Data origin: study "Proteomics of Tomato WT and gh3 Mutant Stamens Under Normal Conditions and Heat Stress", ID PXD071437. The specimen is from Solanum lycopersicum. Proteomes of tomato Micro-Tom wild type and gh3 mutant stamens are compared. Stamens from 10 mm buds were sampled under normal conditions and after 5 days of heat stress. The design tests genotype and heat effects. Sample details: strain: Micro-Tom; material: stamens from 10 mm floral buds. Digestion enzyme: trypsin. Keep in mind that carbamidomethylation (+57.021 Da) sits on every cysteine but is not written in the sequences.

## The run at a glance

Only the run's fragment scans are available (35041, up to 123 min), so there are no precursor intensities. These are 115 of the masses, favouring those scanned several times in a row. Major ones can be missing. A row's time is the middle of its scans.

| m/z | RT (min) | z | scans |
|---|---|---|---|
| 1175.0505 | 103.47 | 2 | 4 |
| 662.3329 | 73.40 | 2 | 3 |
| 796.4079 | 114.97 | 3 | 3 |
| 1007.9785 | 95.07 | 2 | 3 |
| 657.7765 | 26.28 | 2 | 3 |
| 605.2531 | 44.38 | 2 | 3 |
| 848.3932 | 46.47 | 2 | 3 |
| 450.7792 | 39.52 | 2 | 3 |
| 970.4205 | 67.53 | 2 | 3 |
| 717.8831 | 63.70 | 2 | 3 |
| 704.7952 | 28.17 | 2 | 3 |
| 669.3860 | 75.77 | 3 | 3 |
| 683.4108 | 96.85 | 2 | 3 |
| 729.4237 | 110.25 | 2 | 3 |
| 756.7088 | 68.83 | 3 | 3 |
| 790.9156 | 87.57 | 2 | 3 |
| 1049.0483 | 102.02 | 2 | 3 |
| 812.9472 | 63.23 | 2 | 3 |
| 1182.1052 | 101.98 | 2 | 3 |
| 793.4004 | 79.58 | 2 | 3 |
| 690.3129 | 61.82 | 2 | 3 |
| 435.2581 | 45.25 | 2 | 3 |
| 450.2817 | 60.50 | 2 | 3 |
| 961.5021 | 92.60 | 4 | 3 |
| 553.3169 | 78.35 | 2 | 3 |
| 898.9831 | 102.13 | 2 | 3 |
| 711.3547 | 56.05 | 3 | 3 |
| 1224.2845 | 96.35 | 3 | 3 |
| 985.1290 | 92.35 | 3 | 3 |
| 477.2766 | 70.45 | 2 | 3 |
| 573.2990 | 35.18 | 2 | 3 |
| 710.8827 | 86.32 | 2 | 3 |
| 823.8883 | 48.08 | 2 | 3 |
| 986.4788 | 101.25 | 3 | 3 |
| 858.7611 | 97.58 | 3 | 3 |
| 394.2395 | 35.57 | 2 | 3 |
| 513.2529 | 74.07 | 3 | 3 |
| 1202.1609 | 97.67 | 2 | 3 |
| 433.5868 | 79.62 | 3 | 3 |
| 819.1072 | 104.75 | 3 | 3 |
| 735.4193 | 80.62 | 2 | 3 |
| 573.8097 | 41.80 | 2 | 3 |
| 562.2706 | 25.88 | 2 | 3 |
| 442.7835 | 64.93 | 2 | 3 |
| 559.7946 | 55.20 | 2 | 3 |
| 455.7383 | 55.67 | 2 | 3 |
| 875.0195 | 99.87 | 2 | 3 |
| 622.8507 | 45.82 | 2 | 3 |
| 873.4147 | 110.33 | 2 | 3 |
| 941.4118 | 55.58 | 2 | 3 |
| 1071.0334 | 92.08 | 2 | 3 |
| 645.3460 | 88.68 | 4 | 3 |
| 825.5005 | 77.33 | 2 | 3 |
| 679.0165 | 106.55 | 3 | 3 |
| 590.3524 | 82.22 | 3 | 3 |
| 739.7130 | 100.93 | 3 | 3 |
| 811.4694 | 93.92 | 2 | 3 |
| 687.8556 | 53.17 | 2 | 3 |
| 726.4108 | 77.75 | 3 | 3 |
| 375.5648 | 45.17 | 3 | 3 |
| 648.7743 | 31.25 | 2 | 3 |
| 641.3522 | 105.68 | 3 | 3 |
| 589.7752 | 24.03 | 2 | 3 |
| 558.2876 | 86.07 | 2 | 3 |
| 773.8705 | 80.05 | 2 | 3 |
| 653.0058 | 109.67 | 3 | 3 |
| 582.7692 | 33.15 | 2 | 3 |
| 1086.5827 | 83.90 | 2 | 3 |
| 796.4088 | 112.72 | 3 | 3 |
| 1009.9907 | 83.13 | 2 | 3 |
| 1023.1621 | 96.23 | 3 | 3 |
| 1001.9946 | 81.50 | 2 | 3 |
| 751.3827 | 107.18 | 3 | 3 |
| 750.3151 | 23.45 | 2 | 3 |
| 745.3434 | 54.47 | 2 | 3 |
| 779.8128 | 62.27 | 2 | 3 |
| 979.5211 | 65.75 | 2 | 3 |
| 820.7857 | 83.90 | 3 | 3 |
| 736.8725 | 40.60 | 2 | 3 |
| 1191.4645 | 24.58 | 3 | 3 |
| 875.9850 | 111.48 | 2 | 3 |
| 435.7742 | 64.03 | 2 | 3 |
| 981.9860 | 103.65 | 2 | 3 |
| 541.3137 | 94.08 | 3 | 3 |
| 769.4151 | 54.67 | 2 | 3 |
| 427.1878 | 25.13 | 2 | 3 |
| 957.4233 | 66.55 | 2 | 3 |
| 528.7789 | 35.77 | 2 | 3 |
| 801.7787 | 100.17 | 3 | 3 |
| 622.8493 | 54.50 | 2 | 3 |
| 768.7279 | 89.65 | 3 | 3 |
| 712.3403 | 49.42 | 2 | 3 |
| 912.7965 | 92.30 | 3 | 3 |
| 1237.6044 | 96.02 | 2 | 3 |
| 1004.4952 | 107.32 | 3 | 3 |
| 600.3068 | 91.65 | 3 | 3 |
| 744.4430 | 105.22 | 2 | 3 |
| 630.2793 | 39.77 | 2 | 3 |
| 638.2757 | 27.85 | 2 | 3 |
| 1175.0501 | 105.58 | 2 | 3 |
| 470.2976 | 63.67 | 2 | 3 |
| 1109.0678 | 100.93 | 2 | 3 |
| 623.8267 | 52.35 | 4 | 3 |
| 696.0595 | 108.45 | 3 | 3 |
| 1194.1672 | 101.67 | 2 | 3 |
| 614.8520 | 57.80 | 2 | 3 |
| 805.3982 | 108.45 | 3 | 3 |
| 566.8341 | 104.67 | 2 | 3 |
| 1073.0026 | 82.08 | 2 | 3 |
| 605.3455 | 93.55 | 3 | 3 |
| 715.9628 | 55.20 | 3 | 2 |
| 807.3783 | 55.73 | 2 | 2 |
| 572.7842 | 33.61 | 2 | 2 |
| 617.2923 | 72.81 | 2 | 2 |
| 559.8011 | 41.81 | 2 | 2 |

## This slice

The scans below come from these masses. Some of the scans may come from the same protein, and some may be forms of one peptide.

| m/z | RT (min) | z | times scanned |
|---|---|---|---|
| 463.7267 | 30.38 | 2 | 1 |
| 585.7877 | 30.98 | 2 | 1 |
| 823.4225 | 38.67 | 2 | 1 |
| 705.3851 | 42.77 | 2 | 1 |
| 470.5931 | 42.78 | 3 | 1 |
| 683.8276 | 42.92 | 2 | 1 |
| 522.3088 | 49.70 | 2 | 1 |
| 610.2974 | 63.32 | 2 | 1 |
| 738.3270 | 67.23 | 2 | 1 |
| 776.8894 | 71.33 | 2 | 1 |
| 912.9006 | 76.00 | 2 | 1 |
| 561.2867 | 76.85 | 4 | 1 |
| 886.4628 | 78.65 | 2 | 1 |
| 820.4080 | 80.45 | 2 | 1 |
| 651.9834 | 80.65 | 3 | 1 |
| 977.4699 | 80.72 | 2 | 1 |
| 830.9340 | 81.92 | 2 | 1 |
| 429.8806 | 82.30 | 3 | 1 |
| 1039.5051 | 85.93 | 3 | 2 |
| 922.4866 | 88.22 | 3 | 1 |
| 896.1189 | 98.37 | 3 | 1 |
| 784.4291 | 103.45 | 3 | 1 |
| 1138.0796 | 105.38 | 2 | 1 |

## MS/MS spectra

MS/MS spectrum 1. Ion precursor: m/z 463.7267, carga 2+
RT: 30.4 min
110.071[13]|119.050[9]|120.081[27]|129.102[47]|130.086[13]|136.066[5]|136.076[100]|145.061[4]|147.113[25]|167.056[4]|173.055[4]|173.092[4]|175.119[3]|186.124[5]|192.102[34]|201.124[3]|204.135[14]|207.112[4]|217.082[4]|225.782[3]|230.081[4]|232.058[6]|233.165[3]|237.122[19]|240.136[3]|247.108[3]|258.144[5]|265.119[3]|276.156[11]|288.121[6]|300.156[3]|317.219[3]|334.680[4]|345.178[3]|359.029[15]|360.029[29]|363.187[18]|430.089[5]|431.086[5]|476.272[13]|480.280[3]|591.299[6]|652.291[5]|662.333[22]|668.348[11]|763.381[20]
Leading candidate: YTADLSEK
Assignment confidence: firm, 99%
What each peak is: 147.113 (y1), 276.156 (y2), 363.187 (y3), 476.272 (y4), 591.299 (y5), 662.333 (y6), 763.381 (y7), 265.119 (b2), 129.102 (y1-H2O), 130.086 (y1-NH3), 258.144 (y2-H2O), 345.178 (y3-H2O), 247.108 (b2-H2O), 237.122 (a2), 173.092 (TA internal), 201.124 (LS internal), 217.082 (SE internal), 288.121 (TAD internal), 300.156 (ADL internal), 136.076 (Imm-Y)

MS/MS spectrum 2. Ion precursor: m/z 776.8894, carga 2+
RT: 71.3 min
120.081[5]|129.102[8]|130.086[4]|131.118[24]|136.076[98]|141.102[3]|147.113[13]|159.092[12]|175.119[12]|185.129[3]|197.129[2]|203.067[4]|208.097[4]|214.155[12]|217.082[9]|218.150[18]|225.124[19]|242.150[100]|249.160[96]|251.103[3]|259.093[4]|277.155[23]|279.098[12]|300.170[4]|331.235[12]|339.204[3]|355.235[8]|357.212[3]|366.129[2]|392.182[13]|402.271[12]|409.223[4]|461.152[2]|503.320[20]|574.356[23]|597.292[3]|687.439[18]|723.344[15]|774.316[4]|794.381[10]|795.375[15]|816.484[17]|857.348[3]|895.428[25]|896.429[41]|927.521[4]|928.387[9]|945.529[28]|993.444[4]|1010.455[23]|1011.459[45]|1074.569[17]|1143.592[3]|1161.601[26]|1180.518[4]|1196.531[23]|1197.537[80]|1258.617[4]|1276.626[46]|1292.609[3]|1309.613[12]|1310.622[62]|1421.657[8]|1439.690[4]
Leading candidate: LYDSEEELATALAK
Assignment confidence: firm, 99%
What each peak is: 147.113 (y1), 218.150 (y2), 331.235 (y3), 402.271 (y4), 503.320 (y5), 574.356 (y6), 687.439 (y7), 816.484 (y8), 945.529 (y9), 1074.569 (y10), 1161.601 (y11), 1276.626 (y12), 1439.690 (y13), 277.155 (b2), 392.182 (b3), 129.102 (y1-H2O), 130.086 (y1-NH3), 927.521 (y9-H2O), 1143.592 (y11-H2O), 1258.617 (y12-H2O), 249.160 (a2), 185.129 (LA internal), 203.067 (DS internal), 217.082 (SE internal), 251.103 (YD-CO internal), 259.093 (EE internal), 279.098 (YD internal), 357.212 (LATA internal), 366.129 (YDS internal), 461.152 (DSEE internal), 136.076 (Imm-Y)

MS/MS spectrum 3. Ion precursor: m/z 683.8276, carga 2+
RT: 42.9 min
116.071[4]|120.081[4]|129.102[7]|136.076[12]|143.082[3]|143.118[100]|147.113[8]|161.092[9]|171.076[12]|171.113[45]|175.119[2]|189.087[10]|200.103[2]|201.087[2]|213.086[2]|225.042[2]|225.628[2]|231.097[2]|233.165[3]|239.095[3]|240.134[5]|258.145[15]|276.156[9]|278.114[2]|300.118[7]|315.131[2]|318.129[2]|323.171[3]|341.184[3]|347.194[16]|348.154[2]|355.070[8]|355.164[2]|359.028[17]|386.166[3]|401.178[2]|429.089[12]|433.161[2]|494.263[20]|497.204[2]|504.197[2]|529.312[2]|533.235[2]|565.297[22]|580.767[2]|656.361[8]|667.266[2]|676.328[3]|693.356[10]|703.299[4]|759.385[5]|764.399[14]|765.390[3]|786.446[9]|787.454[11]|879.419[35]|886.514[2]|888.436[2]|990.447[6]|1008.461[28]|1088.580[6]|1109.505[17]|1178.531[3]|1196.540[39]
Leading candidate: AVSTEDAQAFAEK
Assignment confidence: firm, 99%
What each peak is: 147.113 (y1), 276.156 (y2), 347.194 (y3), 494.263 (y4), 565.297 (y5), 693.356 (y6), 764.399 (y7), 879.419 (y8), 1008.461 (y9), 1109.505 (y10), 1196.540 (y11), 171.113 (b2), 258.145 (b3), 129.102 (y1-H2O), 676.328 (y6-NH3), 990.447 (y9-H2O), 1178.531 (y11-H2O), 240.134 (b3-H2O), 341.184 (b4-H2O), 143.118 (a2), 161.092 (ST-CO internal), 171.076 (ST-H2O internal), 189.087 (ST internal), 200.103 (AQ internal), 201.087 (AE internal), 213.086 (TE-H2O internal), 231.097 (TE internal), 300.118 (STE-H2O internal), 315.131 (DAQ internal), 318.129 (STE internal), 348.154 (FAE internal), 386.166 (DAQA internal), 120.081 (Imm-F)

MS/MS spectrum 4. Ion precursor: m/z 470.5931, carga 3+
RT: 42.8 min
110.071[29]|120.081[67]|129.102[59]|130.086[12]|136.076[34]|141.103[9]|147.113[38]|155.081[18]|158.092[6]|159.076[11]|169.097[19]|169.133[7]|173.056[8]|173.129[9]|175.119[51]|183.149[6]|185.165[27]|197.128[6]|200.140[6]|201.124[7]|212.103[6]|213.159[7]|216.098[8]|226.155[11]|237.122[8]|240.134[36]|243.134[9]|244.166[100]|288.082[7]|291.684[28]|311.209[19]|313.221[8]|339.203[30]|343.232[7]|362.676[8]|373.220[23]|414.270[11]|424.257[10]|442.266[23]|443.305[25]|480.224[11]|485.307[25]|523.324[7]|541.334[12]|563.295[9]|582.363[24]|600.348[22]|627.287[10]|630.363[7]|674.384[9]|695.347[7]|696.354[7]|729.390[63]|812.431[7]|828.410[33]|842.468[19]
Leading candidate: KALEVGDDPAAVPK
Assignment confidence: firm, 99%
What each peak is: 147.113 (y1), 244.166 (y2), 343.232 (y3), 414.270 (y4), 485.307 (y5), 582.363 (y6), 291.684 (y6++), 200.140 (b2), 313.221 (b3), 442.266 (b4), 541.334 (b5), 828.410 (b8), 129.102 (y1-H2O), 130.086 (y1-NH3), 226.155 (y2-H2O), 424.257 (b4-H2O), 523.324 (b5-H2O), 696.354 (b7-NH3), 240.134 (PAA internal), 288.082 (GDD internal), 339.203 (PAAV internal)

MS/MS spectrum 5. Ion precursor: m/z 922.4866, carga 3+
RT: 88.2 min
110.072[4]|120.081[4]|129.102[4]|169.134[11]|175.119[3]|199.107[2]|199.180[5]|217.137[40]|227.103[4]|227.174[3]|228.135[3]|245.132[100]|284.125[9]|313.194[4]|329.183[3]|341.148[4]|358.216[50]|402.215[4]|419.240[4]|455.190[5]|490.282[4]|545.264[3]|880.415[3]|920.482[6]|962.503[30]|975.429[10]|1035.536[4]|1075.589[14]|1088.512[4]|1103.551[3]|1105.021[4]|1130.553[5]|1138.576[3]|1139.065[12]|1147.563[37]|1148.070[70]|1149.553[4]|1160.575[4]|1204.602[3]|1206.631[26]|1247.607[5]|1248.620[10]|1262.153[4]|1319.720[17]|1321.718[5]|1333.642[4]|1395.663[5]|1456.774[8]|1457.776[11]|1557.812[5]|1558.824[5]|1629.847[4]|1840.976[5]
Leading candidate: no confident match

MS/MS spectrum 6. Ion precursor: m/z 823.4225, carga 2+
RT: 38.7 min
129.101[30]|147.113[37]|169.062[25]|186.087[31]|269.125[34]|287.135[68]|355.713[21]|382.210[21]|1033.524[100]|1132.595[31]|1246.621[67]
Leading candidate: GQTINVGGKDDVSEVK
Assignment confidence: good, 90%
What each peak is: 147.113 (y1), 1033.524 (y10), 1132.595 (y11), 1246.621 (y12), 186.087 (b2), 287.135 (b3), 129.101 (y1-H2O), 169.062 (b2-NH3), 269.125 (b3-H2O), 382.210 (b4-H2O)

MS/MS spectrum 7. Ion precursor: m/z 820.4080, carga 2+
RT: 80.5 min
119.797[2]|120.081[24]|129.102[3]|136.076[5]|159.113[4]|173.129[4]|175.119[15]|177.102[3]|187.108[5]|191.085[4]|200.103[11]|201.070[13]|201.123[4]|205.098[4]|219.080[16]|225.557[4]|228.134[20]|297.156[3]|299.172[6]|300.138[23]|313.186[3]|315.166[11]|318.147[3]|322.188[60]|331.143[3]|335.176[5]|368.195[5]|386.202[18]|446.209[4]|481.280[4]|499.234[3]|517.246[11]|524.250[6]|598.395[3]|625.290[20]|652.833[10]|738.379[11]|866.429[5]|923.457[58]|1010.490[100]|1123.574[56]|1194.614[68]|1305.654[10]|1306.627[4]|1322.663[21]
Leading candidate: MSVQALSGQITSDFR
Assignment confidence: firm, 99%
What each peak is: 175.119 (y1), 322.188 (y2), 524.250 (y4), 625.290 (y5), 738.379 (y6), 866.429 (y7), 923.457 (y8), 1010.490 (y9), 1123.574 (y10), 1194.614 (y11), 1322.663 (y12), 219.080 (b2), 318.147 (b3), 446.209 (b4), 517.246 (b5), 1305.654 (y12-NH3), 652.833 (y12-H2O++), 201.070 (b2-H2O), 300.138 (b3-H2O), 499.234 (b5-H2O), 191.085 (a2), 159.113 (SV-CO internal), 173.129 (LS-CO internal), 187.108 (SV internal), 200.103 (QA internal), 201.123 (LS internal), 228.134 (VQ internal), 297.156 (SVQ-H2O internal), 299.172 (VQA internal), 313.186 (QAL internal), 315.166 (SVQ internal), 386.202 (SVQA internal), 120.081 (Imm-F)

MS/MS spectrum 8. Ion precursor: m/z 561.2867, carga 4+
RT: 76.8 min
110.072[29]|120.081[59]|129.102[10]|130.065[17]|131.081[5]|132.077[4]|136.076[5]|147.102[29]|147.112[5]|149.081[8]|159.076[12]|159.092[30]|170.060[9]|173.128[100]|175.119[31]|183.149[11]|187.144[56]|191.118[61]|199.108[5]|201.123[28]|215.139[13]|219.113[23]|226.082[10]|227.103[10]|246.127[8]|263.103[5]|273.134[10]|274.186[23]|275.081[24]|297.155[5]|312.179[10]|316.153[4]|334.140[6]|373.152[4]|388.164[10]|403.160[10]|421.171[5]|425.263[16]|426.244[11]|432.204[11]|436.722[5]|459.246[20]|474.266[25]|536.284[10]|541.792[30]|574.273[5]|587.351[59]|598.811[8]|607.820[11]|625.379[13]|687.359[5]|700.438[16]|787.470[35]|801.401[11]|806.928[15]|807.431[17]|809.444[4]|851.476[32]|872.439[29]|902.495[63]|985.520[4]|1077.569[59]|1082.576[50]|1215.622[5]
Leading candidate: SLENWGEIVHPEPESILHR
Assignment confidence: firm, 99%
What each peak is: 175.119 (y1), 312.179 (y2), 425.263 (y3), 625.379 (y5), 851.476 (y7), 426.244 (y7++), 1077.569 (y9), 607.820 (y10++), 806.928 (y14++), 201.123 (b2), 598.811 (y10-H2O++), 173.128 (a2), 373.152 (WGE internal), 110.072 (Imm-H), 159.092 (Imm-W), 807.431 (y14++ isotope)
Probably mixed in: AFDSILAEVR/2 at m/z 560.80, with 219.113 (b2), 274.186 (y2), 334.140 (b3), 421.171 (b4), 474.266 (y4), 587.351 (y5), 700.438 (y6), 787.470 (y7), 902.495 (y8)

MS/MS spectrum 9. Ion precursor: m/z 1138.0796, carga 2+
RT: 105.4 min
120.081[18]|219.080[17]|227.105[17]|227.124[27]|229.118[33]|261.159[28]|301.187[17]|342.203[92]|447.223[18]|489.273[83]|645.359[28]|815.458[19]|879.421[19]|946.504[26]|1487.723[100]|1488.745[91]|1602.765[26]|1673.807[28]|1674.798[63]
Leading candidate: DIIFIADPEDSIMGIGSSIGPK
Assignment confidence: good, 90%
What each peak is: 301.187 (y3), 645.359 (y7), 815.458 (y9), 946.504 (y10), 1487.723 (y15), 1602.765 (y16), 1673.807 (y17), 229.118 (b2), 342.203 (b3), 489.273 (b4), 227.105 (PE internal), 261.159 (IF internal), 447.223 (FIAD internal), 120.081 (Imm-F)

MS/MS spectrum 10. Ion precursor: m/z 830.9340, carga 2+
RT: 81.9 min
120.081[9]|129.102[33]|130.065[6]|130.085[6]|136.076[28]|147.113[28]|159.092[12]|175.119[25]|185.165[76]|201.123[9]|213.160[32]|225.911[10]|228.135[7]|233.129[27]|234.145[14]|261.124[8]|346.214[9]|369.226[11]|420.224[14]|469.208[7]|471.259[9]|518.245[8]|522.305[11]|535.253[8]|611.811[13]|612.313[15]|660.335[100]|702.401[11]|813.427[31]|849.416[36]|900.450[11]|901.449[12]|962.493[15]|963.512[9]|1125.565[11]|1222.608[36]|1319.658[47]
Leading candidate: LVEPPYINSIDWSK
Assignment confidence: firm, 99%
What each peak is: 147.113 (y1), 234.145 (y2), 420.224 (y3), 535.253 (y4), 849.416 (y7), 962.493 (y8), 1125.565 (y9), 1222.608 (y10), 611.811 (y10++), 1319.658 (y11), 660.335 (y11++), 213.160 (b2), 129.102 (y1-H2O), 130.085 (y1-NH3), 185.165 (a2), 201.123 (SI internal), 228.135 (IN internal), 233.129 (PY-CO internal), 261.124 (PY internal), 471.259 (PPYI internal), 136.076 (Imm-Y), 159.092 (Imm-W), 612.313 (y10++ isotope)

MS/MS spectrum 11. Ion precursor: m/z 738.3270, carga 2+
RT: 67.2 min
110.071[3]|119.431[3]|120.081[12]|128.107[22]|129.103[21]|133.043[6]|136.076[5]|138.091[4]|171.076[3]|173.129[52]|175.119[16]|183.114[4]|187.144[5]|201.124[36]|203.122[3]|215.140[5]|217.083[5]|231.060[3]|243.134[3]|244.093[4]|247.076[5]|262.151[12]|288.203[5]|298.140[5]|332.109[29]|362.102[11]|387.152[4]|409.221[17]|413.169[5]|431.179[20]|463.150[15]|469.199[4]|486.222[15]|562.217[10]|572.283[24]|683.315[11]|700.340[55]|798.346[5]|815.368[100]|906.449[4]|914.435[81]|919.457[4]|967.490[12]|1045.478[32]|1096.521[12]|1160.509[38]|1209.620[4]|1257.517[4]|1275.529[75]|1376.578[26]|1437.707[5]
Leading candidate: VTDDMVDQYFSR
Assignment confidence: firm, 99%
What each peak is: 175.119 (y1), 262.151 (y2), 409.221 (y3), 572.283 (y4), 700.340 (y5), 815.368 (y6), 914.435 (y7), 1045.478 (y8), 1160.509 (y9), 1275.529 (y10), 1376.578 (y11), 201.124 (b2), 431.179 (b4), 562.217 (b5), 683.315 (y5-NH3), 798.346 (y6-NH3), 1257.517 (y10-H2O), 183.114 (b2-H2O), 298.140 (b3-H2O), 413.169 (b4-H2O), 173.129 (a2), 217.083 (TD internal), 231.060 (DD internal), 244.093 (DQ internal), 247.076 (DM internal), 332.109 (TDD internal), 362.102 (DDM internal), 463.150 (TDDM internal), 120.081 (Imm-F), 136.076 (Imm-Y)

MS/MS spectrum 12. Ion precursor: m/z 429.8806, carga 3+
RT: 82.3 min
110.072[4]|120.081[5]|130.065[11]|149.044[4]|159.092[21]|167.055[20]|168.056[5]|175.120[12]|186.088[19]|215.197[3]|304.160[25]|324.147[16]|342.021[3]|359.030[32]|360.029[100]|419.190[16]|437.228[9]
Leading candidate: WHIFWVDER
Assignment confidence: firm, 99%
What each peak is: 175.120 (y1), 304.160 (y2), 419.190 (y3), 324.147 (b2), 437.228 (b3), 110.072 (Imm-H), 120.081 (Imm-F), 159.092 (Imm-W)

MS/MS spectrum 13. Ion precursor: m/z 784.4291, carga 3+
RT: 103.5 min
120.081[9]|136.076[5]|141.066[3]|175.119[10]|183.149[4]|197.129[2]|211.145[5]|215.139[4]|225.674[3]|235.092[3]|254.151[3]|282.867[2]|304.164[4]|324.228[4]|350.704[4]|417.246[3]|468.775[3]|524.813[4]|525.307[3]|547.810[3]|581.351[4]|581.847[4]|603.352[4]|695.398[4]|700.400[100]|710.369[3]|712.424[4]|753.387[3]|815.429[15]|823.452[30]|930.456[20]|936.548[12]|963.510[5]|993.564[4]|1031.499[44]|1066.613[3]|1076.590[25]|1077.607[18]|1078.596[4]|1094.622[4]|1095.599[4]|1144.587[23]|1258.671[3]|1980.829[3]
Leading candidate: IPLIEEQLGTLITDDPSVIER
Assignment confidence: firm, 99%
What each peak is: 175.119 (y1), 304.164 (y2), 417.246 (y3), 603.352 (y5), 700.400 (y6), 350.704 (y6++), 815.429 (y7), 930.456 (y8), 1031.499 (y9), 1144.587 (y10), 211.145 (b2), 324.228 (b3), 695.398 (b6), 823.452 (b7), 936.548 (b8), 993.564 (b9), 1094.622 (b10), 1076.590 (b10-H2O), 183.149 (a2), 1066.613 (a10), 197.129 (TL-H2O internal), 215.139 (TL internal), 710.369 (PLIEEQ internal)

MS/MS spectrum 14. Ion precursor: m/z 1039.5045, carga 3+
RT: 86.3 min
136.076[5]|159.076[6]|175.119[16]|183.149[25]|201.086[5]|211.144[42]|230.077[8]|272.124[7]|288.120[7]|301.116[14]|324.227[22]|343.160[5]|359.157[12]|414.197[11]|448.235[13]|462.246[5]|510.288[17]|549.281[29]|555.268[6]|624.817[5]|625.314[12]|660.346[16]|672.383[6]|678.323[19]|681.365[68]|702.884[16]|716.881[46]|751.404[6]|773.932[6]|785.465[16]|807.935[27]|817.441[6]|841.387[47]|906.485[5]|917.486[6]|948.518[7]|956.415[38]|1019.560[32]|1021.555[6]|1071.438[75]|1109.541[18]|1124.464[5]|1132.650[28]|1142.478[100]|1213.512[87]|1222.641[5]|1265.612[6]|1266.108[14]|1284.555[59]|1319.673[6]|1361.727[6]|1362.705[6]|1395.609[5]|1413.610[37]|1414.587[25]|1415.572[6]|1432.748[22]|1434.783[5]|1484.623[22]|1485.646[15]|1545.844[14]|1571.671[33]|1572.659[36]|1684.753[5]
Leading candidate: IPIPAGHVYAINDALSAEAAADDYETCLR
Assignment confidence: firm, 99%
What each peak is: 175.119 (y1), 448.235 (y3), 549.281 (y4), 678.323 (y5), 841.387 (y6), 956.415 (y7), 1071.438 (y8), 1142.478 (y9), 1213.512 (y10), 1284.555 (y11), 1413.610 (y12), 1484.623 (y13), 1571.671 (y14), 1684.753 (y15), 211.144 (b2), 324.227 (b3), 785.465 (b8), 948.518 (b9), 1019.560 (b10), 510.288 (b10++), 1132.650 (b11), 1361.727 (b13), 681.365 (b13++), 1432.748 (b14), 716.881 (b14++), 1545.844 (b15), 1124.464 (y9-H2O), 807.935 (b16-H2O++), 183.149 (a2), 159.076 (SA internal), 201.086 (AE internal), 230.077 (ND internal), 272.124 (AEA internal), 288.120 (SAE internal), 301.116 (NDA internal), 343.160 (IND internal), 359.157 (SAEA internal), 414.197 (AIND internal), 462.246 (PAGHV internal), 136.076 (Imm-Y)

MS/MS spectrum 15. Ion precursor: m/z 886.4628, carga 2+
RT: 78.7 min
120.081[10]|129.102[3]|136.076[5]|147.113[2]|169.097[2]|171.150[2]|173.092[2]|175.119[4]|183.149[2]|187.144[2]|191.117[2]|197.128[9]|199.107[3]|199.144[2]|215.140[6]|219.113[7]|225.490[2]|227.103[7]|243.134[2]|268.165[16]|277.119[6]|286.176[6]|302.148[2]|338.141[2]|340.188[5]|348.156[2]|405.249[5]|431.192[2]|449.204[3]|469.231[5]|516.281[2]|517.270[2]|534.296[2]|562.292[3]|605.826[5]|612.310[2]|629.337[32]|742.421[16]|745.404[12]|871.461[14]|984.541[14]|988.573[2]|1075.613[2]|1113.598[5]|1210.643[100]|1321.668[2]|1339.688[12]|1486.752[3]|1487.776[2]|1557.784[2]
Leading candidate: LTAFEPELELPTQQR
Assignment confidence: firm, 99%
What each peak is: 175.119 (y1), 629.337 (y5), 742.421 (y6), 871.461 (y7), 984.541 (y8), 1113.598 (y9), 1210.643 (y10), 605.826 (y10++), 1339.688 (y11), 1486.752 (y12), 1557.784 (y13), 215.140 (b2), 286.176 (b3), 562.292 (b5), 612.310 (y5-NH3), 1321.668 (y11-H2O), 197.128 (b2-H2O), 268.165 (b3-H2O), 187.144 (a2), 534.296 (a5), 173.092 (TA internal), 191.117 (AF-CO internal), 199.107 (PT internal), 219.113 (AF internal), 227.103 (EP internal), 243.134 (EL internal), 277.119 (FE internal), 340.188 (PEL internal), 348.156 (AFE internal), 449.204 (TAFE internal), 469.231 (EPEL internal), 120.081 (Imm-F)

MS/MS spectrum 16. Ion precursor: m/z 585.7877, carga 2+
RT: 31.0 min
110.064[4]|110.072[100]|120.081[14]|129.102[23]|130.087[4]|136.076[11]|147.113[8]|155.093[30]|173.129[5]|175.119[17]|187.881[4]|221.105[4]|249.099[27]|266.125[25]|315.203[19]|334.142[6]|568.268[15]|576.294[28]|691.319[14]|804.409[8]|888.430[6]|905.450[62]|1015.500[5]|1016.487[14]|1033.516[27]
Leading candidate: HQTLDQCLR
Assignment confidence: firm, 99%
What each peak is: 175.119 (y1), 576.294 (y4), 691.319 (y5), 804.409 (y6), 905.450 (y7), 1033.516 (y8), 266.125 (b2), 888.430 (y7-NH3), 1015.500 (y8-H2O), 1016.487 (y8-NH3), 249.099 (b2-NH3), 110.072 (Imm-H)

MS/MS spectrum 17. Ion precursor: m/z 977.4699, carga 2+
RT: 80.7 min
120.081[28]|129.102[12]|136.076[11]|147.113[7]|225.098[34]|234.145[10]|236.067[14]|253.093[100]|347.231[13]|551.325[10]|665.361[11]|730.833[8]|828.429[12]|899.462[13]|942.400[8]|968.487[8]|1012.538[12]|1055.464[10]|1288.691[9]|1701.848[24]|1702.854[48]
Leading candidate: DHPDSNYLLAYNGFLSK
Assignment confidence: firm, 99%
What each peak is: 147.113 (y1), 234.145 (y2), 347.231 (y3), 551.325 (y5), 665.361 (y6), 828.429 (y7), 899.462 (y8), 1012.538 (y9), 1288.691 (y11), 1701.848 (y15), 253.093 (b2), 942.400 (b8), 1055.464 (b9), 730.833 (b13++), 129.102 (y1-H2O), 225.098 (a2), 120.081 (Imm-F), 136.076 (Imm-Y), 1702.854 (y15 isotope)

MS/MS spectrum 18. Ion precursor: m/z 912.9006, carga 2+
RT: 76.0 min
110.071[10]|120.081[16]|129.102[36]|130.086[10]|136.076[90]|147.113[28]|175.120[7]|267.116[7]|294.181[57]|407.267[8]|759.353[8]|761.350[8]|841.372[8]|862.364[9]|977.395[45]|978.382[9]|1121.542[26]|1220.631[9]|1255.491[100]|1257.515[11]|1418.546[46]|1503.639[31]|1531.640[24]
Leading candidate: [Acetyl]-AGGYRAEDDYDYLFK
Assignment confidence: good, 90%
What each peak is: 147.113 (y1), 294.181 (y2), 407.267 (y3), 862.364 (b8), 977.395 (b9), 1255.491 (b11), 1418.546 (b12), 1531.640 (b13), 129.102 (y1-H2O), 130.086 (y1-NH3), 1503.639 (a13), 120.081 (Imm-F), 136.076 (Imm-Y)

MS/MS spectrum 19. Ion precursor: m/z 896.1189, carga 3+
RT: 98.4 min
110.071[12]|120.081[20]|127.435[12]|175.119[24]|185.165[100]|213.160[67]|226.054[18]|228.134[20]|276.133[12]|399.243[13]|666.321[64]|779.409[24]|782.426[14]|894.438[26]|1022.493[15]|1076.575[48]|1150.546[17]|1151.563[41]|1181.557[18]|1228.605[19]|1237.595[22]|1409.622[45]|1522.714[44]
Leading candidate: IVLNAGMVDHLLGSDGAQDISAAFDR with an M+1 precursor
Assignment confidence: good, 85%
What each peak is: 175.119 (y1), 666.321 (y6), 779.409 (y7), 894.438 (y8), 1022.493 (y9), 1150.546 (y11), 1409.622 (y14), 1522.714 (y15), 213.160 (b2), 185.165 (a2), 228.134 (LN internal), 110.071 (Imm-H), 120.081 (Imm-F)

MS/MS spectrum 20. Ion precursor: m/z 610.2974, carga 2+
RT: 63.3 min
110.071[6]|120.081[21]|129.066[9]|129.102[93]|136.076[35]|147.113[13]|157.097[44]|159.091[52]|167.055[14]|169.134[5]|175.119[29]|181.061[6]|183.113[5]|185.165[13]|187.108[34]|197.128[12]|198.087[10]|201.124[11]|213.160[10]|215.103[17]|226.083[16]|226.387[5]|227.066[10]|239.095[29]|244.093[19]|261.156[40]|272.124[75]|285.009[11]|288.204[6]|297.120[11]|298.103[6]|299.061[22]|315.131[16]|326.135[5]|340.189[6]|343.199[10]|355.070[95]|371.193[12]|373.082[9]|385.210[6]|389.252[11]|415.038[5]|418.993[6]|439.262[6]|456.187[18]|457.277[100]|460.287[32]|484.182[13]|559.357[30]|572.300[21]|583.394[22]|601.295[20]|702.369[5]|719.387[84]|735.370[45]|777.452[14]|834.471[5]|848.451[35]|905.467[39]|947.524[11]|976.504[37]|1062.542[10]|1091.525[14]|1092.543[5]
Leading candidate: QDAWCVATLR
Assignment confidence: firm, 99%
What each peak is: 175.119 (y1), 288.204 (y2), 389.252 (y3), 460.287 (y4), 559.357 (y5), 719.387 (y6), 905.467 (y7), 976.504 (y8), 1091.525 (y9), 244.093 (b2), 315.131 (b3), 226.083 (b2-H2O), 227.066 (b2-NH3), 297.120 (b3-H2O), 298.103 (b3-NH3), 484.182 (b4-NH3), 601.295 (prec-H2O++), 159.091 (Imm-W)

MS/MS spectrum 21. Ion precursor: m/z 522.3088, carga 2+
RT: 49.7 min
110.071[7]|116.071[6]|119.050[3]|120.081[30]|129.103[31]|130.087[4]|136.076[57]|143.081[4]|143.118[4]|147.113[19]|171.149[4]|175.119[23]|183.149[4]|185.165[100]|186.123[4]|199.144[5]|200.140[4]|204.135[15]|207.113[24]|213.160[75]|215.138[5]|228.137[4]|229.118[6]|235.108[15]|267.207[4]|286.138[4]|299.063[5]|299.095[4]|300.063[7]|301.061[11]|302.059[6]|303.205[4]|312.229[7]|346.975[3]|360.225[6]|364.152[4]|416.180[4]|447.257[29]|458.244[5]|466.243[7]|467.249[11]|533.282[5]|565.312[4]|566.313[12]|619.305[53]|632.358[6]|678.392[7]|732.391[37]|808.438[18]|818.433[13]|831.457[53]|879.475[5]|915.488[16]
Leading candidate: IVVIGDSGVGK
Assignment confidence: firm, 99%
What each peak is: 147.113 (y1), 204.135 (y2), 303.205 (y3), 360.225 (y4), 447.257 (y5), 619.305 (y7), 732.391 (y8), 831.457 (y9), 213.160 (b2), 312.229 (b3), 129.103 (y1-H2O), 130.087 (y1-NH3), 186.123 (y2-H2O), 185.165 (a2), 171.149 (VV-CO internal), 199.144 (VV internal), 286.138 (IGD internal)
Probably mixed in: YAELVYAGR/2 at m/z 521.27, with 175.119 (y1), 235.108 (b2), 364.152 (b3), 466.243 (y4), 565.312 (y5), 678.392 (y6)

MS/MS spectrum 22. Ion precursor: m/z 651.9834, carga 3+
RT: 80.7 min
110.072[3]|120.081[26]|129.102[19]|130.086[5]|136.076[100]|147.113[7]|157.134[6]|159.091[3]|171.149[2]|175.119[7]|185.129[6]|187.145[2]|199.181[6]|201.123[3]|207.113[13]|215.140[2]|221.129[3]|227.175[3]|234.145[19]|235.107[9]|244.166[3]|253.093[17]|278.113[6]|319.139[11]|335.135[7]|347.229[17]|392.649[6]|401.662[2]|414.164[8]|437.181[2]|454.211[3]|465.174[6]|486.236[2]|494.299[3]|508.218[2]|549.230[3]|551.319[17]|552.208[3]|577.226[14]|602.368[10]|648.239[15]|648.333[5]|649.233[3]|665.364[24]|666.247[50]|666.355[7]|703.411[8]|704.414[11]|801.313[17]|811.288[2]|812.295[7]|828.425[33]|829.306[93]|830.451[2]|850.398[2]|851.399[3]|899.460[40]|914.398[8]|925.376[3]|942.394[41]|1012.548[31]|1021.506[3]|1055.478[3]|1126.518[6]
The same neutral mass as scan 17, in a different charge state and at about the same time. The peaks in common include that scan's y1, y2, y3, y5, y6, y7, y8 and y9.
Leading candidate: DHPDSNYLLAYNGFLSK
Assignment confidence: firm, 99%
What each peak is: 147.113 (y1), 234.145 (y2), 347.229 (y3), 494.299 (y4), 551.319 (y5), 665.364 (y6), 828.425 (y7), 899.460 (y8), 1012.548 (y9), 253.093 (b2), 465.174 (b4), 552.208 (b5), 666.247 (b6), 829.306 (b7), 942.394 (b8), 1055.478 (b9), 1126.518 (b10), 129.102 (y1-H2O), 130.086 (y1-NH3), 648.333 (y6-NH3), 648.239 (b6-H2O), 925.376 (b8-NH3), 437.181 (a4), 801.313 (a7), 914.398 (a8), 157.134 (LA-CO internal), 185.129 (LA internal), 199.181 (LL-CO internal), 201.123 (LS internal), 207.113 (AY-CO internal), 227.175 (LL internal), 235.107 (AY internal), 278.113 (NY internal), 319.139 (NGF internal), 335.135 (YNG internal), 414.164 (PDSN internal), 577.226 (PDSNY internal), 110.072 (Imm-H), 120.081 (Imm-F), 136.076 (Imm-Y)

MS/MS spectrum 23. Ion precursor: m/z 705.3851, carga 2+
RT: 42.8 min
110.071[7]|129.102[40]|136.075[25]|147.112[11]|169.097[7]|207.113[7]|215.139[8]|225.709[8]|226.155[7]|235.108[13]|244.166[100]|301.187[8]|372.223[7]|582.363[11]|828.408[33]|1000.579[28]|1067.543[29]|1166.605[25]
The same neutral mass as scan 4, in a different charge state and at about the same time. Recurring here: that scan's b8, y1, y2 and y6.
Leading candidate: KALEVGDDPAAVPK
Assignment confidence: good, 90%
What each peak is: 147.112 (y1), 244.166 (y2), 582.363 (y6), 828.408 (b8), 1067.543 (b11), 1166.605 (b12), 129.102 (y1-H2O), 226.155 (y2-H2O), 169.097 (PA internal)

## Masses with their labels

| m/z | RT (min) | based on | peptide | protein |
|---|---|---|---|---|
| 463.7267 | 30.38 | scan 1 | YTADLSEK | 6-phosphogluconolactonase (A0A3Q7FMP2) |
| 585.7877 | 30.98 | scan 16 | HQTLDQCLR | 3-hydroxyisobutyryl-CoA hydrolase (A0A3Q7EK95) |
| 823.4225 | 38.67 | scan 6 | GQTINVGGKDDVSEVK | Ras-related protein RABA1f (A0A3Q7JSS8) |
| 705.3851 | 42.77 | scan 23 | KALEVGDDPAAVPK | Ras-related protein RABA1f (A0A3Q7JSS8) |
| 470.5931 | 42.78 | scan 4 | KALEVGDDPAAVPK | Ras-related protein RABA1f (A0A3Q7JSS8) |
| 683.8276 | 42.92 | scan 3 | AVSTEDAQAFAEK | Ras-related protein RABA1f (A0A3Q7JSS8) |
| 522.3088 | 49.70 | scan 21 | IVVIGDSGVGK | a variant or close relative of Ras-related protein RABA1f (A0A3Q7JSS8) |
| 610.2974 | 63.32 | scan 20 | QDAWCVATLR | 3-hydroxyisobutyryl-CoA hydrolase (A0A3Q7EK95) |
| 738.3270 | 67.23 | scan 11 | VTDDMVDQYFSR | 3-hydroxyisobutyryl-CoA hydrolase (A0A3Q7EK95) |
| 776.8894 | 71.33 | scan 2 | LYDSEEELATALAK | 6-phosphogluconolactonase (A0A3Q7FMP2) |
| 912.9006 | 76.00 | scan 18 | [Acetyl]-AGGYRAEDDYDYLFK | a variant or close relative of Ras-related protein RABA1f (A0A3Q7JSS8) |
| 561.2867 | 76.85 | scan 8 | SLENWGEIVHPEPESILHR | 3-hydroxyisobutyryl-CoA hydrolase (A0A3Q7EK95) |
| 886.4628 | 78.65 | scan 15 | LTAFEPELELPTQQR | 3-hydroxyisobutyryl-CoA hydrolase (A0A3Q7EK95) |
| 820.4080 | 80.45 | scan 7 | MSVQALSGQITSDFR | 3-hydroxyisobutyryl-CoA hydrolase (A0A3Q7EK95) |
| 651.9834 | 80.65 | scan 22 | DHPDSNYLLAYNGFLSK | 6-phosphogluconolactonase (A0A3Q7FMP2) |
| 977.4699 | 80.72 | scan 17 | DHPDSNYLLAYNGFLSK | 6-phosphogluconolactonase (A0A3Q7FMP2) |
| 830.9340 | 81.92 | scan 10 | LVEPPYINSIDWSK | 6-phosphogluconolactonase (A0A3Q7FMP2) |
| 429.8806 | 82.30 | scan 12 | WHIFWVDER | 6-phosphogluconolactonase (A0A3Q7FMP2) |
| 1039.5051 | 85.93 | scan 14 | IPIPAGHVYAINDALSAEAAADDYETCLR | 6-phosphogluconolactonase (A0A3Q7FMP2) |
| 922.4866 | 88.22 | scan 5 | unassigned | - |
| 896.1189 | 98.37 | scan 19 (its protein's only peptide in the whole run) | IVLNAGMVDHLLGSDGAQDISAAFDR with an M+1 precursor | Anthranilate phosphoribosyltransferase (A0A3Q7G1P3) (rests on one peptide) |
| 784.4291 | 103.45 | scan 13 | IPLIEEQLGTLITDDPSVIER | 3-hydroxyisobutyryl-CoA hydrolase (A0A3Q7EK95) |
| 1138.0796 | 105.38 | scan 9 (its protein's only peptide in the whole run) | DIIFIADPEDSIMGIGSSIGPK | Anthranilate phosphoribosyltransferase (A0A3Q7G1P3) (rests on one peptide) |

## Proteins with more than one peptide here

- Scans 1, 2, 10, 12, 14, 17 and 22: 6 peptides of 6-phosphogluconolactonase (A0A3Q7FMP2). These scans cover residues 76-97, 121-143 and 148-193 of its 838 residues.
- Scans 3, 4, 6, 18, 21 and 23: 5 peptides of Ras-related protein RABA1f (LOC101256357, A0A3Q7JSS8) or of its close relatives.
- Scans 7, 8, 11, 13, 15, 16 and 20: 7 peptides of 3-hydroxyisobutyryl-CoA hydrolase (A0A3Q7EK95). These scans cover residues 16-55, 82-91, 113-121, 126-140 and 164-190 of its 194 residues.
- Scans 9 and 19: 2 peptides of Anthranilate phosphoribosyltransferase (LOC101259530, A0A3Q7G1P3). These scans cover residues 174-195 and 532-557 of its 583 residues.